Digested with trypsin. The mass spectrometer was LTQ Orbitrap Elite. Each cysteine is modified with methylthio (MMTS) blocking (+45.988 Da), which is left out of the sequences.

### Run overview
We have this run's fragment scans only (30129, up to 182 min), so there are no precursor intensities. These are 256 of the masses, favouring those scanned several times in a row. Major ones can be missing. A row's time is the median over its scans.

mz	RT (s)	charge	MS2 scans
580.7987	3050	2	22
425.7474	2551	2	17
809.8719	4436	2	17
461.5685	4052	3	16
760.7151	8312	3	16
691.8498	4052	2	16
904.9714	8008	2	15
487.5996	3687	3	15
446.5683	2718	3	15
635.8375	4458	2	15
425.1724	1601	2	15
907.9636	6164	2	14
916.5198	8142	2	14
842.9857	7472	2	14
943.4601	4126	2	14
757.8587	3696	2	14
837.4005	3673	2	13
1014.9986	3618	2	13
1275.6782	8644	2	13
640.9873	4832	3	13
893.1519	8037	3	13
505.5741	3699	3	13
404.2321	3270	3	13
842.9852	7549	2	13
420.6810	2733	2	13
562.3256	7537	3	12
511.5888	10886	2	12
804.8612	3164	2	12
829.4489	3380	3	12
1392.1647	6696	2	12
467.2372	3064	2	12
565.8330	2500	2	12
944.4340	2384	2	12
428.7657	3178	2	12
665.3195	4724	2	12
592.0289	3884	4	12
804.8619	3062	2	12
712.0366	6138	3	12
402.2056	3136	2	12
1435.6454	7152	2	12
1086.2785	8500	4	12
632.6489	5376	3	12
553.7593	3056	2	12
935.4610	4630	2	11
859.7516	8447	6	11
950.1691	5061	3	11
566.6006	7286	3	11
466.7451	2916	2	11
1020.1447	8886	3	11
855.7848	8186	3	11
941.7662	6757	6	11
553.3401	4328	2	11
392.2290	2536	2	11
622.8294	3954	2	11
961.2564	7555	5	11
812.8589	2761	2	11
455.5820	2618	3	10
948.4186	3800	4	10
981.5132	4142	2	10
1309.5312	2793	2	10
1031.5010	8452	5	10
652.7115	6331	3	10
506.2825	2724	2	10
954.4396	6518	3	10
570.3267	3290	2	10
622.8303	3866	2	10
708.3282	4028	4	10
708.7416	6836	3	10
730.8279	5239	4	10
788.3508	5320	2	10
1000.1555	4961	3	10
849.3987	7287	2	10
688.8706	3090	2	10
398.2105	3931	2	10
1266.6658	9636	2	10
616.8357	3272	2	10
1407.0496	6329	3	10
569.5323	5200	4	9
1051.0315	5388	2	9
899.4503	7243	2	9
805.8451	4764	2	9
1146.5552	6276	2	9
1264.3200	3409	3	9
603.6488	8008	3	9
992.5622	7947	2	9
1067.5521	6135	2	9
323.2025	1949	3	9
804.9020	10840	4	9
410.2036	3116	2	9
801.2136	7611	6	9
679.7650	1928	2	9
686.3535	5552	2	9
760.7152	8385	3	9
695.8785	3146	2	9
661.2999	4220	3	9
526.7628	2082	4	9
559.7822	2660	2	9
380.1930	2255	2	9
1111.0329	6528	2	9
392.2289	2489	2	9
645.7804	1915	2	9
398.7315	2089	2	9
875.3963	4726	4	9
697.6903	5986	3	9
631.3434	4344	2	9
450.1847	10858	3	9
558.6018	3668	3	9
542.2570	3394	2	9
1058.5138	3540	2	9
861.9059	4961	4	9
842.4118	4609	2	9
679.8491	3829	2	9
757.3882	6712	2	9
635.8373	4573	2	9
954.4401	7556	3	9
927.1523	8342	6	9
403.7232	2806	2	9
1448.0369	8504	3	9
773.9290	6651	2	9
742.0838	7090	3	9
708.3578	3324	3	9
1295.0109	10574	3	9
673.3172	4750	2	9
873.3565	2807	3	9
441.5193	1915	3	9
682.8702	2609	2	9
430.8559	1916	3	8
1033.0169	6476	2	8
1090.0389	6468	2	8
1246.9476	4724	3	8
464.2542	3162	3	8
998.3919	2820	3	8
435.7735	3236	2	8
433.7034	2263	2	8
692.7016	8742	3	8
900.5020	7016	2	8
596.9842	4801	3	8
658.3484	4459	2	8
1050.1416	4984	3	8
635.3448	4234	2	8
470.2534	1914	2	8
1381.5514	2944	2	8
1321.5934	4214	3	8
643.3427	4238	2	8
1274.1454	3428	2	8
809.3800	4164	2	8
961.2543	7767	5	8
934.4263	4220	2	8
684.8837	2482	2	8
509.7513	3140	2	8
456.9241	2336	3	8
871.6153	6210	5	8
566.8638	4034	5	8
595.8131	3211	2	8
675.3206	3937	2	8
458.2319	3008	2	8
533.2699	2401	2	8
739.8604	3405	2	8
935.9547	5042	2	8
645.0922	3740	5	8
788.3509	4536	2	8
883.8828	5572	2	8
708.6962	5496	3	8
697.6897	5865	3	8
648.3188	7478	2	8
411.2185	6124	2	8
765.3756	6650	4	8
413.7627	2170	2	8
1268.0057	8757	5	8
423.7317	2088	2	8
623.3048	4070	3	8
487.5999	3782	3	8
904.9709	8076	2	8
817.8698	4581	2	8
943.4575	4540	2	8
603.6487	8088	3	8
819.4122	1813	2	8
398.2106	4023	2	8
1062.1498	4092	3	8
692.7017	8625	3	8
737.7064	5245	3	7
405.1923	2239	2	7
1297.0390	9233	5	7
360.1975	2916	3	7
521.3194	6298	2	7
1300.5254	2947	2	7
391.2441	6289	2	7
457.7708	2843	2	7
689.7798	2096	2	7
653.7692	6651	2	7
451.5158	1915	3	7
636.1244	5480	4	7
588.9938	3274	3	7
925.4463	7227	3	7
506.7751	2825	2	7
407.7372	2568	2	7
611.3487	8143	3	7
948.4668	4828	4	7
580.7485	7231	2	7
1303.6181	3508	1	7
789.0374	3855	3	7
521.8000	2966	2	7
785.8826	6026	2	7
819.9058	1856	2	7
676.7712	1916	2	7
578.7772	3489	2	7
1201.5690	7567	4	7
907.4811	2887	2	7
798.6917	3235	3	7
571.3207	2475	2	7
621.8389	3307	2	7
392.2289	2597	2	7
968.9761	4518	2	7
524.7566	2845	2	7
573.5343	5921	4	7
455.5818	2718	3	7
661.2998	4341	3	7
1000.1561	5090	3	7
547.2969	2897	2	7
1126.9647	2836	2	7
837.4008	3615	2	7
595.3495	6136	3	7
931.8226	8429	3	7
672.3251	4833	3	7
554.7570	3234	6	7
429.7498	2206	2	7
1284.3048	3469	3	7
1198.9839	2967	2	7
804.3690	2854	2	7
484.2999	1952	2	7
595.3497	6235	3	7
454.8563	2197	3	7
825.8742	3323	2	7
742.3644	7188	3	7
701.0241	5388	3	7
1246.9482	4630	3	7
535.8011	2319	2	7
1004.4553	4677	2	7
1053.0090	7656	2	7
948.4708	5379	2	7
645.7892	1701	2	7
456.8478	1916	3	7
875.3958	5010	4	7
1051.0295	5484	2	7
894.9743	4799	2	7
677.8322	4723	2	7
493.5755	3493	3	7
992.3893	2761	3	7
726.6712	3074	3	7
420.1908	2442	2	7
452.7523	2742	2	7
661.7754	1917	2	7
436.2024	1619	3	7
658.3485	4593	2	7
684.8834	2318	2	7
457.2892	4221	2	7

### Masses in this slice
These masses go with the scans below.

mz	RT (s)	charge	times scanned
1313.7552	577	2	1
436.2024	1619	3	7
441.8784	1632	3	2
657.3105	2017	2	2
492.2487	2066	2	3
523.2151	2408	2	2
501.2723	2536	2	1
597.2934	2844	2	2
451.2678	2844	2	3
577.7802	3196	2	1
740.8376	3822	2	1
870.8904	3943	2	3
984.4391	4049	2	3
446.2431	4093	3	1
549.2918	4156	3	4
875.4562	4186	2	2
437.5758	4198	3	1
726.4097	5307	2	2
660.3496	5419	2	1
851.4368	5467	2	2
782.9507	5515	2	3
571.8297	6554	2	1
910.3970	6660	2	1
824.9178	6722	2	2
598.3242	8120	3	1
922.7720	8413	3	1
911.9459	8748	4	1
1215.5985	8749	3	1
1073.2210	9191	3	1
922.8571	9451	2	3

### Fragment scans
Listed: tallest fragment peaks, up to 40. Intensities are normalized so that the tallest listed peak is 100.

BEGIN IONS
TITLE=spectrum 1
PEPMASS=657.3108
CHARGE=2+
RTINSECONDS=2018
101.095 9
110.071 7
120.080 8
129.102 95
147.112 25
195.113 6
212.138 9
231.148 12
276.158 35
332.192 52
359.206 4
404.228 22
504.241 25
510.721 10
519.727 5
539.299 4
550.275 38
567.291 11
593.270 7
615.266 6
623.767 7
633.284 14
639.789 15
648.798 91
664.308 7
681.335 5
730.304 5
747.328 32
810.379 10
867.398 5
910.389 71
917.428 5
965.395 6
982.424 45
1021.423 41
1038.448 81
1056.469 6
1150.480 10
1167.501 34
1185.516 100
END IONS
Assignment: KFQYNEGDGQK [99%]
Interpreted peaks: 120.080: imm F, 129.102: y1-H2O, 147.112: y1, 332.192: y3, 404.228: b3, 504.241: y5, 510.721: y9-H2O++, 519.727: y9++, 539.299: a4, 567.291: b4, 615.266: y6-H2O, 633.284: y6, 648.798: prec-NH3++, 664.308: b5-NH3, 681.335: b5, 730.304: y7-NH3, 747.328: y7, 810.379: b6, 867.398: b7, 910.389: y8, 965.395: b8-NH3, 982.424: b8, 1038.448: y9, 1150.480: b10-NH3, 1167.501: b10, 1185.516: y10

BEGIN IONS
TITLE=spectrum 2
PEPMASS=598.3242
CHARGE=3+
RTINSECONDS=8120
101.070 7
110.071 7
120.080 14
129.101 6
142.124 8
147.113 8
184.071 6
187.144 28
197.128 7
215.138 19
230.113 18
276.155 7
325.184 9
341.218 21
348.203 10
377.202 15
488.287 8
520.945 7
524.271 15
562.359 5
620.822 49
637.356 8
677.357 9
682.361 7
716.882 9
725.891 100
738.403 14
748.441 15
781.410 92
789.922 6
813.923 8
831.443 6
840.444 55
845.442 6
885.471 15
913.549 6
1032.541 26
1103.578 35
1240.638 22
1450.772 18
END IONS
Assignment: ITQPLHAFFTLFTEK [99%]
Interpreted peaks: 101.070: imm Q, 110.071: imm H, 120.080: imm F, 129.101: y1-H2O, 147.113: y1, 187.144: a2, 197.128: b2-H2O, 215.138: b2, 230.113: internal TQ, 276.155: y2, 325.184: b3-H2O, 348.203: internal PLH, 377.202: y3, 524.271: y4, 620.822: y10++, 637.356: y5, 677.357: y11++, 716.882: y12-H2O++, 725.891: y12++, 738.403: y6, 781.410: y13-NH3++, 789.922: y13++, 831.443: y14-H2O++, 840.444: y14++, 885.471: y7, 1032.541: y8, 1103.578: y9, 1240.638: y10, 1450.772: y12

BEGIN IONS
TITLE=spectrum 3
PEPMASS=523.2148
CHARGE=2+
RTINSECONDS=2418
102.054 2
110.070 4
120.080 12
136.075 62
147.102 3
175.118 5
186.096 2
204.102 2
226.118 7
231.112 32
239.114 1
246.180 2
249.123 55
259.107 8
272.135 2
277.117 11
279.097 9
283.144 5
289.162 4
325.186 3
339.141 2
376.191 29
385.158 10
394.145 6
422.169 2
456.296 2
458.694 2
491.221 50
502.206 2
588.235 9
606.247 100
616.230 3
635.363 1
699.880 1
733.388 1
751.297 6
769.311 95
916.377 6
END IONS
Assignment: EFYDDSNR [99%]
Interpreted peaks: 102.054: a1, 120.080: imm F, 136.075: imm Y, 175.118: y1, 249.123: a2, 259.107: b2-H2O, 272.135: y2-NH3, 277.117: b2, 279.097: internal YD, 289.162: y2, 376.191: y3, 385.158: y6++, 422.169: b3-H2O, 458.694: y7++, 491.221: y4, 588.235: y5-H2O, 606.247: y5, 751.297: y6-H2O, 769.311: y6, 916.377: y7

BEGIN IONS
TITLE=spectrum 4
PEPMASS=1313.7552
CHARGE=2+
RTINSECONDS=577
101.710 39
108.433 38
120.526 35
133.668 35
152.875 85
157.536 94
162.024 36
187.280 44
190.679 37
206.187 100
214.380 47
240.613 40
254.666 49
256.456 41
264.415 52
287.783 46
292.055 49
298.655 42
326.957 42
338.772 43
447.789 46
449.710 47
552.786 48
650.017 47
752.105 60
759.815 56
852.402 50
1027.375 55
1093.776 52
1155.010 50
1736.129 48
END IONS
Assignment: unidentified

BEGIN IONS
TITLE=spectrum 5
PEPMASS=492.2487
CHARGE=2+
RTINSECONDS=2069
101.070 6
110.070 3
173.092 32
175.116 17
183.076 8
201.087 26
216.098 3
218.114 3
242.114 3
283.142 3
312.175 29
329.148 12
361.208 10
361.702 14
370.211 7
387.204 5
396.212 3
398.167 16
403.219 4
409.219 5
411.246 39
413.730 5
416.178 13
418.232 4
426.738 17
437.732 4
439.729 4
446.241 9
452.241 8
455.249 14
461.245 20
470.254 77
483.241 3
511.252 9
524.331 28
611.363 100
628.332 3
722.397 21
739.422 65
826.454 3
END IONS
Assignment: unknown

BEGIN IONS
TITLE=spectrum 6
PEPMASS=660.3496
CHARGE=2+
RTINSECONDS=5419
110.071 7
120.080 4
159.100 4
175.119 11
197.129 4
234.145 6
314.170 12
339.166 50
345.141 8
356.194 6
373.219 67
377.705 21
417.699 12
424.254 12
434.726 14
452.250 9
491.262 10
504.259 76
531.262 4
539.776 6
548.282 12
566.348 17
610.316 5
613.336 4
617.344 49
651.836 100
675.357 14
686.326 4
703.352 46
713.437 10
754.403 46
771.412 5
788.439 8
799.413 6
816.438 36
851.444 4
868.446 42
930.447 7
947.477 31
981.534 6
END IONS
Assignment: [Gln->pyro-Glu]-QLNLNHIMPTR [99%]
Interpreted peaks: 110.071: imm H, 175.119: y1, 197.129: a2, 339.166: b3, 356.194: y3-NH3, 373.219: y3, 377.705: y6++, 424.254: a4, 434.726: y7++, 452.250: b4, 504.259: y4, 539.776: y9-NH3++, 617.344: y5, 651.836: prec-NH3++, 675.357: a6, 686.326: b6-NH3, 703.352: b6, 754.403: y6, 788.439: a7, 799.413: b7-NH3, 816.438: b7, 868.446: y7, 930.447: b8-NH3, 947.477: b8, 981.534: y8

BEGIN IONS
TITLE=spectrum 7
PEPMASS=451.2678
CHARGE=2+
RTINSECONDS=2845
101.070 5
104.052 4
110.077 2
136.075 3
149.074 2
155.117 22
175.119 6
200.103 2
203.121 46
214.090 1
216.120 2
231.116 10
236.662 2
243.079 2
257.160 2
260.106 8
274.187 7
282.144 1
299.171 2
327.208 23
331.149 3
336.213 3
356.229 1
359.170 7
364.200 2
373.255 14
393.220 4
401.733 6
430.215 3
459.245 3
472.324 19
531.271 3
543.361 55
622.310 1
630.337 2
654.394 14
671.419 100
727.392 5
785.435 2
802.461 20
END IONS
Assignment: VMQAVVVR [99%]
Interpreted peaks: 101.070: imm Q, 104.052: imm M, 175.119: y1, 200.103: internal QA, 203.121: a2, 231.116: b2, 236.662: y4++, 257.160: y2-NH3, 260.106: internal MQ, 274.187: y2, 299.171: internal QAV, 336.213: y6++, 356.229: y3-NH3, 359.170: b3, 373.255: y3, 393.220: y7-NH3++, 401.733: y7++, 430.215: b4, 472.324: y4, 543.361: y5, 654.394: y6-NH3, 671.419: y6, 785.435: y7-NH3, 802.461: y7

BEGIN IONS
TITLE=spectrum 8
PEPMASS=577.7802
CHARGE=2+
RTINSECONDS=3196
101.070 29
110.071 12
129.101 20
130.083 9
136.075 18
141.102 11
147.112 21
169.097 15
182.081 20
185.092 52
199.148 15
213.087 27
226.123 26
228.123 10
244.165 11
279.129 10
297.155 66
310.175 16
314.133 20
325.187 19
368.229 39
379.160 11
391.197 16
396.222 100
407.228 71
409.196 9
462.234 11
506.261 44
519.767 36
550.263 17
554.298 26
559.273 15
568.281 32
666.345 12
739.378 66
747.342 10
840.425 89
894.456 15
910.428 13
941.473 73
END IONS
Assignment: DPTTGQFPYK with an M+1 precursor [99%]
Interpreted peaks: 101.070: imm Q, 129.101: y1-H2O, 136.075: imm Y, 147.112: y1, 185.092: a2, 213.087: b2, 310.175: y2, 314.133: b3, 407.228: y3, 462.234: y8-H2O++, 519.767: y9++, 554.298: y4, 568.281: prec-H2O++, 739.378: y6, 840.425: y7, 941.473: y8

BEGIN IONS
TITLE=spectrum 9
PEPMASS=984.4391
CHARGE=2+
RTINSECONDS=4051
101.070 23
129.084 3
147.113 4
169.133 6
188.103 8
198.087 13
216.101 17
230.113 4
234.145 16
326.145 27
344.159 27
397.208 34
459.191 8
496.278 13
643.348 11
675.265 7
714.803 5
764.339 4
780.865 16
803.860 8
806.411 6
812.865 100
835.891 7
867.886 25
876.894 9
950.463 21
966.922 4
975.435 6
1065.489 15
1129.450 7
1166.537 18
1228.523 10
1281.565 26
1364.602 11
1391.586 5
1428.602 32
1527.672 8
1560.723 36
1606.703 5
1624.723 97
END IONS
Assignment: NTQPVM[Oxidation]DTDGSYFVYSK [75%]
Interpreted peaks: 101.070: imm Q, 147.113: y1, 188.103: a2, 198.087: b2-H2O, 216.101: b2, 230.113: internal TQ, 234.145: y2, 326.145: b3-H2O, 344.159: b3, 397.208: y3, 459.191: internal PVM[Oxidation]D, 496.278: y4, 643.348: y5, 675.265: internal PVM[Oxidation]DTD, 714.803: y12++, 764.339: y13++, 780.865: y14-CH4SO++, 803.860: y14-H2O++, 806.411: y6, 812.865: y14++, 867.886: y15-H2O++, 876.894: y15++, 950.463: y8, 975.435: prec-H2O++, 1065.489: y9, 1166.537: y10, 1281.565: y11, 1364.602: y12-CH4SO, 1428.602: y12, 1527.672: y13, 1560.723: y14-CH4SO, 1606.703: y14-H2O, 1624.723: y14

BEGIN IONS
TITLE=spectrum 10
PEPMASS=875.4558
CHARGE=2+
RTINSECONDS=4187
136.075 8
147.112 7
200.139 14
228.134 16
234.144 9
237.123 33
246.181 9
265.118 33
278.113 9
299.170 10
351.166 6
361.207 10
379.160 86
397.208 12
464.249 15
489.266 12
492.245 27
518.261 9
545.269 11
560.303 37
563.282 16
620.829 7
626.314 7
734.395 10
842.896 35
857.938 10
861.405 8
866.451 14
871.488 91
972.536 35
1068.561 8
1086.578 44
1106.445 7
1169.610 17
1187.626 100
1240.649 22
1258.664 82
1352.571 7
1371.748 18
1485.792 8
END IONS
Assignment: TYNLATNTPTIAQDVK [99%]
Interpreted peaks: 136.075: imm Y, 147.112: y1, 200.139: internal NL-CO, 228.134: internal NL, 237.123: a2, 246.181: y2, 265.118: b2, 278.113: internal YN, 299.170: internal NLA, 351.166: a3, 361.207: y3, 379.160: b3, 464.249: a4, 489.266: y4, 492.245: b4, 545.269: b5-H2O, 560.303: y5, 563.282: b5, 620.829: y12-H2O++, 626.314: internal PTIAQD, 734.395: y14-H2O++, 861.405: b8-H2O, 866.451: prec-H2O++, 871.488: y8, 972.536: y9, 1068.561: y10-H2O, 1086.578: y10, 1169.610: y11-H2O, 1187.626: y11, 1240.649: y12-H2O, 1258.664: y12, 1371.748: y13, 1485.792: y14

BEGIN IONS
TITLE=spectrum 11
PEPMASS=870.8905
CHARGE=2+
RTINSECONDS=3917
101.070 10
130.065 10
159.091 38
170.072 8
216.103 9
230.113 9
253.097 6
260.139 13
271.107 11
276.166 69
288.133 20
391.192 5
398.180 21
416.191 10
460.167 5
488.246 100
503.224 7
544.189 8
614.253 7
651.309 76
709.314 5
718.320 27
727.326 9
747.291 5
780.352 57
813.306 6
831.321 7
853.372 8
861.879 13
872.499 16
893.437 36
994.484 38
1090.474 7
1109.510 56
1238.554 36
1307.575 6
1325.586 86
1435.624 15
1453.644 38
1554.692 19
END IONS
Assignment: WTQSEDTLEYPDTR [99%]
Interpreted peaks: 101.070: imm Q, 159.091: imm W, 230.113: internal TQ, 260.139: a2, 276.166: y2, 288.133: b2, 391.192: y3, 398.180: b3-H2O, 416.191: b3, 460.167: internal QSED, 488.246: y4, 503.224: b4, 614.253: b5-H2O, 651.309: y5, 718.320: y12-H2O++, 727.326: y12++, 747.291: b6, 780.352: y6, 831.321: b7-NH3, 861.879: prec-H2O++, 893.437: y7, 994.484: y8, 1090.474: b9, 1109.510: y9, 1238.554: y10, 1307.575: y11-H2O, 1325.586: y11, 1435.624: y12-H2O, 1453.644: y12, 1554.692: y13

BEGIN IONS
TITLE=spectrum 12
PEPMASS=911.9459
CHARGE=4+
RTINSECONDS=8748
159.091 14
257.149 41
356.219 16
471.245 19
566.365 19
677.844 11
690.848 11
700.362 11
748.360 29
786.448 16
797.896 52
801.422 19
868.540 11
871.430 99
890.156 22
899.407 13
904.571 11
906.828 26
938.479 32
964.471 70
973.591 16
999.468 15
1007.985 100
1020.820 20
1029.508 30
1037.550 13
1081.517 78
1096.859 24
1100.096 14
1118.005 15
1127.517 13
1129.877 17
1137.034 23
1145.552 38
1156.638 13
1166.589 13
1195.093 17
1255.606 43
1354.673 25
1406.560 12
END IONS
Assignment: no reliable match

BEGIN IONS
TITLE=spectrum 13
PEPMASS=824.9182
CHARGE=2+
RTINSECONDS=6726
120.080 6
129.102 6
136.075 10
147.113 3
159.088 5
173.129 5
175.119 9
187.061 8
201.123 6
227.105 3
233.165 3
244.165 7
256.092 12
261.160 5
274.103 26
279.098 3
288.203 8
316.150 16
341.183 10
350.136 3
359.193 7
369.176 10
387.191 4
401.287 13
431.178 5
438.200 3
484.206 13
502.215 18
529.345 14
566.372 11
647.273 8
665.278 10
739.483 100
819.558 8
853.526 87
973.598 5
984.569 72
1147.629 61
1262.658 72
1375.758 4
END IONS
Assignment: ADSLDYMNPIQIIR [99%]
Interpreted peaks: 136.075: imm Y, 173.129: internal SL-CO, 175.119: y1, 201.123: internal SL, 256.092: b3-H2O, 274.103: b3, 279.098: internal DY, 288.203: y2, 316.150: internal DSL, 359.193: a4, 369.176: b4-H2O, 387.191: b4, 401.287: y3, 431.178: internal DSLD, 484.206: b5-H2O, 502.215: b5, 529.345: y4, 647.273: b6-H2O, 665.278: b6, 739.483: y6, 853.526: y7, 984.569: y8, 1147.629: y9, 1262.658: y10

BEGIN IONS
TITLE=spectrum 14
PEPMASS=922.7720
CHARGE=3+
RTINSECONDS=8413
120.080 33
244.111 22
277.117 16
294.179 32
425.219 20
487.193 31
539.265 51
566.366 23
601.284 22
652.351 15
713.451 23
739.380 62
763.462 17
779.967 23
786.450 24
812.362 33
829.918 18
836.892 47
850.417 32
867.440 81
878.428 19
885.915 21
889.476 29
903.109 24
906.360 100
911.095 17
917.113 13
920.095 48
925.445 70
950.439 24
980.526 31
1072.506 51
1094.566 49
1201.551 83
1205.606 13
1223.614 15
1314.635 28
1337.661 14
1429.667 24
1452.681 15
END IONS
Assignment: unknown

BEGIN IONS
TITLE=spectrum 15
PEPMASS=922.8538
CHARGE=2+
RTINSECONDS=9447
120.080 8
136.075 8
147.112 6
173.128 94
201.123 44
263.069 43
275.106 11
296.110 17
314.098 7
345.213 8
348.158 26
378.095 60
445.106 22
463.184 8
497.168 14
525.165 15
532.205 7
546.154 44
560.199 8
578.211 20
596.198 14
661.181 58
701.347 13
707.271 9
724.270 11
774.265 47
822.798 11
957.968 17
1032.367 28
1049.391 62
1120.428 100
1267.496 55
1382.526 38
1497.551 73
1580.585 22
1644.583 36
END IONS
Assignment: TVM[Oxidation]DDFAQFLDTCCK [99%]
Interpreted peaks: 120.080: imm F, 147.112: y1, 173.128: a2, 201.123: b2, 263.069: internal M[Oxidation]D, 296.110: y2, 348.158: b3, 378.095: internal M[Oxidation]DD, 445.106: y3, 463.184: b4, 525.165: internal M[Oxidation]DDF, 546.154: y4, 560.199: b5-H2O, 578.211: b5, 661.181: y5, 707.271: b6-H2O, 774.265: y6, 822.798: y13++, 1032.367: y8-NH3, 1049.391: y8, 1120.428: y9, 1267.496: y10, 1382.526: y11, 1497.551: y12, 1580.585: y13-CH4SO, 1644.583: y13

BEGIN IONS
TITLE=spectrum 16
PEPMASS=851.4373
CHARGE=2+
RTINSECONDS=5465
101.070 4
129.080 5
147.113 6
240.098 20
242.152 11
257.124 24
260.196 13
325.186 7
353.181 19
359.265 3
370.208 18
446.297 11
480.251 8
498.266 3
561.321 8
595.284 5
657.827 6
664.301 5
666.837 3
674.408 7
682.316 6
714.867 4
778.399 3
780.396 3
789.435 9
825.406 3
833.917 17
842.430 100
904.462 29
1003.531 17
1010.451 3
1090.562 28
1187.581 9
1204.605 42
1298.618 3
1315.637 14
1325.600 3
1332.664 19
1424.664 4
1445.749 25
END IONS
Assignment: QQLQNSVDDLDSVLK [99%]
Interpreted peaks: 101.070: a1, 147.113: y1, 240.098: b2-NH3, 242.152: internal QL, 257.124: b2, 260.196: y2, 353.181: b3-NH3, 359.265: y3, 370.208: b3, 446.297: y4, 480.251: b4-H2O, 498.266: b4, 561.321: y5, 595.284: b5-NH3, 657.827: y12-H2O++, 666.837: y12++, 674.408: y6, 682.316: b6-NH3, 714.867: y13-NH3++, 778.399: y14-H2O++, 780.396: b7-H2O, 789.435: y7, 842.430: prec-H2O++, 904.462: y8, 1003.531: y9, 1010.451: b9-H2O, 1090.562: y10, 1187.581: y11-NH3, 1204.605: y11, 1315.637: y12-NH3, 1325.600: b12-H2O, 1332.664: y12, 1424.664: b13-H2O, 1445.749: y13

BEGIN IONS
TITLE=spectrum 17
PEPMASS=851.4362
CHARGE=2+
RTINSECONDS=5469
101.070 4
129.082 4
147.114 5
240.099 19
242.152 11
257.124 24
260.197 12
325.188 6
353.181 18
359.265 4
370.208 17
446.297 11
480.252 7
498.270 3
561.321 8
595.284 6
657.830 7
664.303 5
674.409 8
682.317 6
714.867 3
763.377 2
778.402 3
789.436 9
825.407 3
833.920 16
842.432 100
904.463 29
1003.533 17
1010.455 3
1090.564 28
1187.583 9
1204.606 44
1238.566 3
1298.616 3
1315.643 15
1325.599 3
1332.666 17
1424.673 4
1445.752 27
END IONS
Same precursor as scan 16 and at about the same time. Shared peaks include that scan's y6, y7, y8, y9, y10, y11, y12 and y13.
Assignment: QQLQNSVDDLDSVLK [99%]
Interpreted peaks: 101.070: a1, 147.114: y1, 240.099: b2-NH3, 242.152: internal QL, 257.124: b2, 260.197: y2, 353.181: b3-NH3, 359.265: y3, 370.208: b3, 446.297: y4, 480.252: b4-H2O, 498.270: b4, 561.321: y5, 595.284: b5-NH3, 657.830: y12-H2O++, 674.409: y6, 682.317: b6-NH3, 714.867: y13-NH3++, 778.402: y14-H2O++, 789.436: y7, 842.432: prec-H2O++, 904.463: y8, 1003.533: y9, 1010.455: b9-H2O, 1090.564: y10, 1187.583: y11-NH3, 1204.606: y11, 1238.566: b11-H2O, 1315.643: y12-NH3, 1325.599: b12-H2O, 1332.666: y12, 1424.673: b13-H2O, 1445.752: y13

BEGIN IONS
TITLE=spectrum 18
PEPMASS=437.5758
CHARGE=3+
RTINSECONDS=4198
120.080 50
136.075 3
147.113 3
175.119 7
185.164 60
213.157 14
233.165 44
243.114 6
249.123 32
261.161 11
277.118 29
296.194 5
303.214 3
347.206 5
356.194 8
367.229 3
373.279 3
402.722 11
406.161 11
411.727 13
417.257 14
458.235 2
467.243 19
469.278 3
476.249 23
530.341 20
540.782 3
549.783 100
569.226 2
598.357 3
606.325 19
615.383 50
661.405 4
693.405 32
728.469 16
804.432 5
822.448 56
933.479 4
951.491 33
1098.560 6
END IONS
Assignment: VIFEEYLNKR [99%]
Interpreted peaks: 120.080: imm F, 136.075: imm Y, 175.119: y1, 185.164: a2, 213.157: b2, 233.165: internal IF-CO, 249.123: internal FE-CO, 261.161: internal IF, 277.118: internal FE, 303.214: y2, 347.206: y5++, 402.722: y6-H2O++, 406.161: internal FEE, 411.727: y6++, 417.257: y3, 467.243: y7-H2O++, 476.249: y7++, 530.341: y4, 540.782: y8-H2O++, 549.783: y8++, 569.226: internal FEEY, 606.325: y9++, 693.405: y5, 804.432: y6-H2O, 822.448: y6, 933.479: y7-H2O, 951.491: y7, 1098.560: y8

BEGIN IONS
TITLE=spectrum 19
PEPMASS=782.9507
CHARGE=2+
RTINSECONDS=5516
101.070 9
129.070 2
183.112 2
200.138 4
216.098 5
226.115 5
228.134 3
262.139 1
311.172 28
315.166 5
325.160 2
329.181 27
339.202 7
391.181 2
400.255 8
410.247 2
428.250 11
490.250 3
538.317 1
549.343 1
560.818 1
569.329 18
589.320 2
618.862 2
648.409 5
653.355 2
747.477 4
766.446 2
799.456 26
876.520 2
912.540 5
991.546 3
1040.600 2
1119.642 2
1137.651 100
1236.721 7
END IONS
Assignment: ISQVPQIPLVVEDK [99%]
Interpreted peaks: 101.070: imm Q, 183.112: b2-H2O, 200.138: internal QV-CO, 216.098: internal SQ, 228.134: internal QV, 262.139: y2, 311.172: b3-H2O, 315.166: internal SQV, 329.181: b3, 339.202: internal PQI, 391.181: y3, 400.255: a4, 428.250: b4, 490.250: y4, 549.343: internal PQIPL, 560.818: y10-NH3++, 569.329: y10++, 589.320: y5, 618.862: y11++, 648.409: internal PQIPLV, 653.355: b6, 766.446: b7, 799.456: y7, 912.540: y8, 1040.600: y9, 1119.642: y10-H2O, 1137.651: y10, 1236.721: y11

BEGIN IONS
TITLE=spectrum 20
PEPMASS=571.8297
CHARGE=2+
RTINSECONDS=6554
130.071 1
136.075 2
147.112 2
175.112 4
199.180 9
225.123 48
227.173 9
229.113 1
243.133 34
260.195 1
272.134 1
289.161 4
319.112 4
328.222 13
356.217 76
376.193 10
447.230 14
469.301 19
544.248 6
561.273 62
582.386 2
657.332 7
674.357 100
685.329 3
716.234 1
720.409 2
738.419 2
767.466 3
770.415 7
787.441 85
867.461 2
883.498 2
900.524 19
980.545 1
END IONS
Assignment: [Acetyl]-SLLLLNASNR [50%]; [Acetyl]-SLLILNASNR [50%]
Interpreted peaks (top candidate): 199.180: internal LL-CO, 225.123: b2-H2O, 227.173: internal LL, 243.133: b2, 272.134: y2-NH3, 289.161: y2, 328.222: a3, 356.217: b3, 376.193: y3, 447.230: y4, 469.301: b4, 544.248: y5-NH3, 561.273: y5, 582.386: b5, 657.332: y6-NH3, 674.357: y6, 767.466: b7, 770.415: y7-NH3, 787.441: y7, 883.498: y8-NH3, 900.524: y8

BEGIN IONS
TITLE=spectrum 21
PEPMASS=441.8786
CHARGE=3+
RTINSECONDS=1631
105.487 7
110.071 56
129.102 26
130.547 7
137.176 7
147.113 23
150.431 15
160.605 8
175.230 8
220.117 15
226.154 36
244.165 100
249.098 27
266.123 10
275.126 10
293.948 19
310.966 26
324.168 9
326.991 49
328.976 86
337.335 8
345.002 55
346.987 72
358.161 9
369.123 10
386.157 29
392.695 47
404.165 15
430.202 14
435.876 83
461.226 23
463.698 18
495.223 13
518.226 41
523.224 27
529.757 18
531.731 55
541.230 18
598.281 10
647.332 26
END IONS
Assignment: QHHHHHEHPK [99%]
Interpreted peaks: 110.071: imm H, 129.102: y1-H2O, 147.113: y1, 226.154: y2-H2O, 244.165: y2, 249.098: b2-NH3, 266.123: b2, 275.126: internal HH, 324.168: y5++, 386.157: b3-NH3, 392.695: y6++, 404.165: internal HHE, 435.876: prec-H2O+++, 461.226: y7++, 463.698: b7-NH3++, 523.224: b4-NH3, 529.757: y8++, 531.731: b8-H2O++, 598.281: y9++, 647.332: y5

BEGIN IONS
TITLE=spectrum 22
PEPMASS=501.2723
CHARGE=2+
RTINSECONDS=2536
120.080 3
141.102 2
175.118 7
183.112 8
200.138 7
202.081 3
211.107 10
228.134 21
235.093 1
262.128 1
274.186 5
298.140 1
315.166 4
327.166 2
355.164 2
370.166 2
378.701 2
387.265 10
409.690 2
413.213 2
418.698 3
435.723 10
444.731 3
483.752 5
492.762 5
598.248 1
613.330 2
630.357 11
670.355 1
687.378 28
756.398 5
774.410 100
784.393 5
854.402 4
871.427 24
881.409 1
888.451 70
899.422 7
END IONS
Assignment: INSGQDLVR [35%]; INSGQDIVR [30%]; LNSGQDLVR [30%]
Interpreted peaks (top candidate): 175.118: y1, 200.138: a2, 202.081: internal NS, 211.107: b2-NH3, 228.134: b2, 274.186: y2, 298.140: b3-NH3, 315.166: b3, 355.164: b4-NH3, 378.701: y7-H2O++, 435.723: y8-H2O++, 444.731: y8++, 492.762: prec-NH3++, 598.248: b6-NH3, 613.330: y5-NH3, 630.357: y5, 670.355: y6-NH3, 687.378: y6, 756.398: y7-H2O, 774.410: y7, 871.427: y8-NH3, 888.451: y8

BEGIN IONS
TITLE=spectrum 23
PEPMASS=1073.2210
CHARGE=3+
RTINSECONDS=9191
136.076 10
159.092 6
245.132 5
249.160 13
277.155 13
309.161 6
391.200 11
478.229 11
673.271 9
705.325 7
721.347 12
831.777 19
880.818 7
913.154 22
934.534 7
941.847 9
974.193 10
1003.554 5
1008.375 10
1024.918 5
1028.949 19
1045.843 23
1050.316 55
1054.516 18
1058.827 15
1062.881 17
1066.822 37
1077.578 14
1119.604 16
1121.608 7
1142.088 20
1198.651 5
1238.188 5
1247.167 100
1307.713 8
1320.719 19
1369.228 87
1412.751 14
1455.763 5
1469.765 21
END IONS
Assignment: YLNSPFPIESSLLQGISDHINAEISSGVVK with an M+3 precursor [90%]
Interpreted peaks: 136.076: imm Y, 249.160: a2, 277.155: b2, 391.200: b3, 478.229: b4, 705.325: b6-NH3, 1003.554: y10, 1077.578: y21++, 1142.088: y22++, 1198.651: y23++, 1247.167: y24++, 1320.719: y25++, 1369.228: y26++, 1412.751: y27++, 1455.763: y14, 1469.765: y28++

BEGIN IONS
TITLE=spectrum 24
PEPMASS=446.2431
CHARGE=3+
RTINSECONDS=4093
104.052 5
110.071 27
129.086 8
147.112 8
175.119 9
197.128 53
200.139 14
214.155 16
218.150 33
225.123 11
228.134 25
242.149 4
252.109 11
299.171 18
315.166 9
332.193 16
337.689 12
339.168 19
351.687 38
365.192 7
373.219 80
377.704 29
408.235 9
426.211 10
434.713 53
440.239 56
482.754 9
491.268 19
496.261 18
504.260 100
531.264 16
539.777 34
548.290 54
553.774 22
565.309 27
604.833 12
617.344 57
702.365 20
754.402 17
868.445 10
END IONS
Against scan 6, this peptide measures about 17.02 Da heavier. Recurring here: scan 6's y1, y3, y4, y5, y6, y6++ and y7.
Assignment: QLNLNHIMPTR [99%]
Interpreted peaks: 104.052: imm M, 110.071: imm H, 175.119: y1, 200.139: internal LN-CO, 214.155: a2, 225.123: b2-NH3, 228.134: internal LN, 242.149: b2, 252.109: internal NH, 339.168: b3-NH3, 351.687: b6-H2O++, 365.192: internal LNH, 373.219: y3, 377.704: y6++, 426.211: y7-NH3++, 440.239: prec-H2O+++, 482.754: b8++, 491.268: y8++, 504.260: y4, 539.777: y9-NH3++, 548.290: y9++, 565.309: b5-H2O, 604.833: y10++, 617.344: y5, 702.365: b6-H2O, 754.402: y6, 868.445: y7

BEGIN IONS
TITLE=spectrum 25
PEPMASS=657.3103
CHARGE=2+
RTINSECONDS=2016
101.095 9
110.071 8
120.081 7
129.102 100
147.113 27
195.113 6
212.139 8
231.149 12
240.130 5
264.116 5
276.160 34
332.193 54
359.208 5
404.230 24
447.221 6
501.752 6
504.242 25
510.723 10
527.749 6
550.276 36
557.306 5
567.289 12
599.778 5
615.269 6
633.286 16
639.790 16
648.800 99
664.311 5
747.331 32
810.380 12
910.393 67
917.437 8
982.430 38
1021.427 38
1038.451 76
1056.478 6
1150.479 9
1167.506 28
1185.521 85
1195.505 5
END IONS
The same precursor as scan 1 and at about the same time. Shared peaks include scan 1's y1, y3, y5, y6, y7, y8, y9 and y10.
Assignment: KFQYNEGDGQK [99%]
Interpreted peaks: 120.081: imm F, 129.102: y1-H2O, 147.113: y1, 332.193: y3, 404.230: b3, 447.221: y4, 504.242: y5, 510.723: y9-H2O++, 567.289: b4, 615.269: y6-H2O, 633.286: y6, 648.800: prec-NH3++, 664.311: b5-NH3, 747.331: y7, 810.380: b6, 910.393: y8, 982.430: b8, 1038.451: y9, 1150.479: b10-NH3, 1167.506: b10, 1185.521: y10

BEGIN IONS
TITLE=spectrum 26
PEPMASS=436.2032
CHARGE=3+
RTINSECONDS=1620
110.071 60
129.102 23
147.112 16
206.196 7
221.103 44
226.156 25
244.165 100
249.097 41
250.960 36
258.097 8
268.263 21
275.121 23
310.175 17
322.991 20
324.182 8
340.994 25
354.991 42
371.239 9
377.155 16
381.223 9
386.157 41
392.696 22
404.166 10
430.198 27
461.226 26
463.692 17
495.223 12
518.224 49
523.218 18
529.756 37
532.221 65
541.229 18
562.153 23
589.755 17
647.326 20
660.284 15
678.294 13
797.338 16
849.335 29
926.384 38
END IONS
Relative to scan 21, the neutral mass is about 17.03 Da lighter. Shared peaks include scan 21's y1, y2, y5, y6++, y7++ and y8++. Shifted by that mass: scan 21's b2 to 249.097.
Assignment: [Gln->pyro-Glu]-QHHHHHEHPK [99%]
Interpreted peaks: 110.071: imm H, 129.102: y1-H2O, 147.112: y1, 221.103: a2, 226.156: y2-H2O, 244.165: y2, 249.097: b2, 381.223: y3, 386.157: b3, 392.696: y6++, 404.166: internal HHE, 430.198: prec-H2O+++, 461.226: y7++, 463.692: b7++, 495.223: a4, 523.218: b4, 529.756: y8++, 532.221: b8++, 541.229: internal HHHE, 647.326: y5, 660.284: b5, 797.338: b6, 926.384: b7

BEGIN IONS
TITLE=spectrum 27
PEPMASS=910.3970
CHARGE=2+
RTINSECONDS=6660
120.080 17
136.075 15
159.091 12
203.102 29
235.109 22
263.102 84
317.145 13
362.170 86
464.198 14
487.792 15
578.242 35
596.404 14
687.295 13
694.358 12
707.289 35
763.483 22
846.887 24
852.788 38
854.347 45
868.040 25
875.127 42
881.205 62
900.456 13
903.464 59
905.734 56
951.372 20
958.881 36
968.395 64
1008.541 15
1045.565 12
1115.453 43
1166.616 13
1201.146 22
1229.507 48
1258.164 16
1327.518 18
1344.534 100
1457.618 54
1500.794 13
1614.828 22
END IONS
Assignment: FDVLDNFNFENDDSK with an M+1 precursor [99%]
Interpreted peaks: 120.080: imm F, 235.109: a2, 263.102: b2, 362.170: b3, 464.198: y4, 578.242: y5, 687.295: b6-NH3, 707.289: y6, 854.347: y7, 951.372: y8-NH3, 968.395: y8, 1229.507: y10, 1327.518: y11-NH3, 1344.534: y11, 1457.618: y12

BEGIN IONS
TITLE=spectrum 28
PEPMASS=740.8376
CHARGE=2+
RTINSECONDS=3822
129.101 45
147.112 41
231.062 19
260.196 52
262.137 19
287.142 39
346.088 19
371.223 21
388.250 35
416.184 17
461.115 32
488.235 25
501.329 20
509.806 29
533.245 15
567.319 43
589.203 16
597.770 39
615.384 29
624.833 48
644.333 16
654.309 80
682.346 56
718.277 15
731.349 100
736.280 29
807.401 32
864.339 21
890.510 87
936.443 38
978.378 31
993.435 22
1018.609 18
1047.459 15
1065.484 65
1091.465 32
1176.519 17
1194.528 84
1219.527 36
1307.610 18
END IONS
Assignment: [Acetyl]-MIEEEYRPEDK [99%]
Interpreted peaks: 129.101: y1-H2O, 147.112: y1, 262.137: y2, 287.142: b2, 416.184: b3, 488.235: y4, 533.245: y8++, 597.770: y9++, 644.333: y5, 654.309: y10++, 807.401: y6, 936.443: y7, 993.435: b7, 1065.484: y8, 1176.519: y9-H2O, 1194.528: y9, 1219.527: b9, 1307.610: y10

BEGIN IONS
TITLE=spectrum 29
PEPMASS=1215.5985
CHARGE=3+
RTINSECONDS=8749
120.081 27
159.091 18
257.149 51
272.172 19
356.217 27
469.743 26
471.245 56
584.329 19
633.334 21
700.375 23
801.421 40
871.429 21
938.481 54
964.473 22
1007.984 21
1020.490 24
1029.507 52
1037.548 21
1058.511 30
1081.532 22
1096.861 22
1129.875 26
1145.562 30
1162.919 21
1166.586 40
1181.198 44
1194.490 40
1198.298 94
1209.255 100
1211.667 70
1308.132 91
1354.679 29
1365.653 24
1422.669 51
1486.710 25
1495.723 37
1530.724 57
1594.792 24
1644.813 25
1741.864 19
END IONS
Assignment: EALQNDLNKLSQEYQEEEKLNDLYFDEIGR with an M+1 precursor [25%]
Interpreted peaks: 120.081: imm F, 1007.984: b17-H2O++, 1145.562: b19++, 1209.255: prec-H2O+++, 1308.132: b22-NH3++, 1354.679: b12, 1594.792: y13-NH3

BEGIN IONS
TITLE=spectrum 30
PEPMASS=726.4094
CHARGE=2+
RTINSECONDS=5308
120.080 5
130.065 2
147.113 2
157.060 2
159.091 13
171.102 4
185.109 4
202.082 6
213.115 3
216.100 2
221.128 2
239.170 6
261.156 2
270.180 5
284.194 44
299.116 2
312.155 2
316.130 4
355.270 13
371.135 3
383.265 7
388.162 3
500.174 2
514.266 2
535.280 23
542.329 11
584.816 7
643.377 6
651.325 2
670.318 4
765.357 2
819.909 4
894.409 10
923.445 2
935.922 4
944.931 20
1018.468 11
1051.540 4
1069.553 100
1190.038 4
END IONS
Assignment: LGIVPEVDTPAVNK [70%]
Interpreted peaks: 147.113: y1, 261.156: y2, 270.180: internal GIV, 284.194: b3, 355.270: a4, 383.265: b4, 535.280: y10++, 584.816: y11++, 1051.540: y10-H2O, 1069.553: y10

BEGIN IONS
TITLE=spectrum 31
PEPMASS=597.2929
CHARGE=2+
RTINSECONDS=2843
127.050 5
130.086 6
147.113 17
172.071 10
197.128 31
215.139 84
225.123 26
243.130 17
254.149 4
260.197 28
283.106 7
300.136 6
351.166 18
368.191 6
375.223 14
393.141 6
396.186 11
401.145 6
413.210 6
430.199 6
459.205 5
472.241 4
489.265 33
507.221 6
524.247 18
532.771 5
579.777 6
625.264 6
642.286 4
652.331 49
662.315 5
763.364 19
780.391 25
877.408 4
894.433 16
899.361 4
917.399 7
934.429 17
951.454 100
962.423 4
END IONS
Assignment: ELGNQYNDLK [99%]
Interpreted peaks: 130.086: y1-NH3, 147.113: y1, 172.071: internal GN, 215.139: a2, 225.123: b2-H2O, 243.130: b2, 260.197: y2, 375.223: y3, 393.141: internal YND, 396.186: b4-H2O, 413.210: internal LGNQ, 472.241: y4-NH3, 489.265: y4, 524.247: b5-H2O, 532.771: y9++, 652.331: y5, 763.364: y6-NH3, 780.391: y6, 877.408: y7-NH3, 894.433: y7, 934.429: y8-NH3, 951.454: y8

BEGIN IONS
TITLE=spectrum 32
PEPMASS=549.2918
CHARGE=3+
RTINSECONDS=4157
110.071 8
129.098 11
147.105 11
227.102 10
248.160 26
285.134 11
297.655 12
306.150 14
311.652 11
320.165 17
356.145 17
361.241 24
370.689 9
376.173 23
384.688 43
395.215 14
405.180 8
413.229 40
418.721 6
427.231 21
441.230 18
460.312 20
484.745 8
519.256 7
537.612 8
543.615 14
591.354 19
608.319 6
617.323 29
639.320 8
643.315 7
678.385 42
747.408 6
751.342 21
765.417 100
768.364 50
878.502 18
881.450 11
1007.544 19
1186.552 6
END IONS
Assignment: KFHPEEISSMVLTK [99%]
Interpreted peaks: 110.071: imm H, 227.102: internal PE, 248.160: y2, 285.134: internal FH, 311.652: b5-NH3++, 320.165: b5++, 356.145: internal PEE, 361.241: y3, 376.173: b6-NH3++, 384.688: b6++, 395.215: b3-H2O, 405.180: internal SSMV, 413.229: b3, 441.230: b7++, 460.312: y4, 484.745: b8++, 519.256: b9-H2O++, 543.615: prec-NH3+++, 591.354: y5, 608.319: y11-H2O++, 617.323: y11++, 639.320: b5, 643.315: b11++, 678.385: y6, 747.408: y7-H2O, 751.342: b6-NH3, 765.417: y7, 768.364: b6, 878.502: y8, 881.450: b7, 1007.544: y9, 1186.552: b10

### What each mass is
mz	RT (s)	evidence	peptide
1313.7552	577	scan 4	unassigned
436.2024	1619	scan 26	[Gln->pyro-Glu]-QHHHHHEHPK
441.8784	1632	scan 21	QHHHHHEHPK
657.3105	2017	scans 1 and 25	KFQYNEGDGQK
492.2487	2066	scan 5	unassigned
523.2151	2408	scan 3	EFYDDSNR
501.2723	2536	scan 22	INSGQDLVR (I or L uncertain)
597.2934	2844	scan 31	ELGNQYNDLK
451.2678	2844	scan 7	VMQAVVVR
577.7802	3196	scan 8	DPTTGQFPYK with an M+1 precursor
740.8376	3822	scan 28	[Acetyl]-MIEEEYRPEDK
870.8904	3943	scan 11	WTQSEDTLEYPDTR
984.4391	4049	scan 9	NTQPVM[Oxidation]DTDGSYFVYSK (uncertain)
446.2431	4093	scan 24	QLNLNHIMPTR
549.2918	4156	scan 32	KFHPEEISSMVLTK
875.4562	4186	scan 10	TYNLATNTPTIAQDVK
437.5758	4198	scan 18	VIFEEYLNKR
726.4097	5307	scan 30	LGIVPEVDTPAVNK (uncertain)
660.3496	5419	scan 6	[Gln->pyro-Glu]-QLNLNHIMPTR
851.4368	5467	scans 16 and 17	QQLQNSVDDLDSVLK
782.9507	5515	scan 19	ISQVPQIPLVVEDK
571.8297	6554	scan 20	[Acetyl]-SLLLLNASNR (I or L uncertain)
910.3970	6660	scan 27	FDVLDNFNFENDDSK with an M+1 precursor
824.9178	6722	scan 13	ADSLDYMNPIQIIR
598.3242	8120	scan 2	ITQPLHAFFTLFTEK
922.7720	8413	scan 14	unassigned
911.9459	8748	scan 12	unassigned
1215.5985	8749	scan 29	EALQNDLNKLSQEYQEEEKLNDLYFDEIGR with an M+1 precursor (only a guess)
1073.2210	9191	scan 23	YLNSPFPIESSLLQGISDHINAEISSGVVK with an M+3 precursor
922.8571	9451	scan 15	TVM[Oxidation]DDFAQFLDTCCK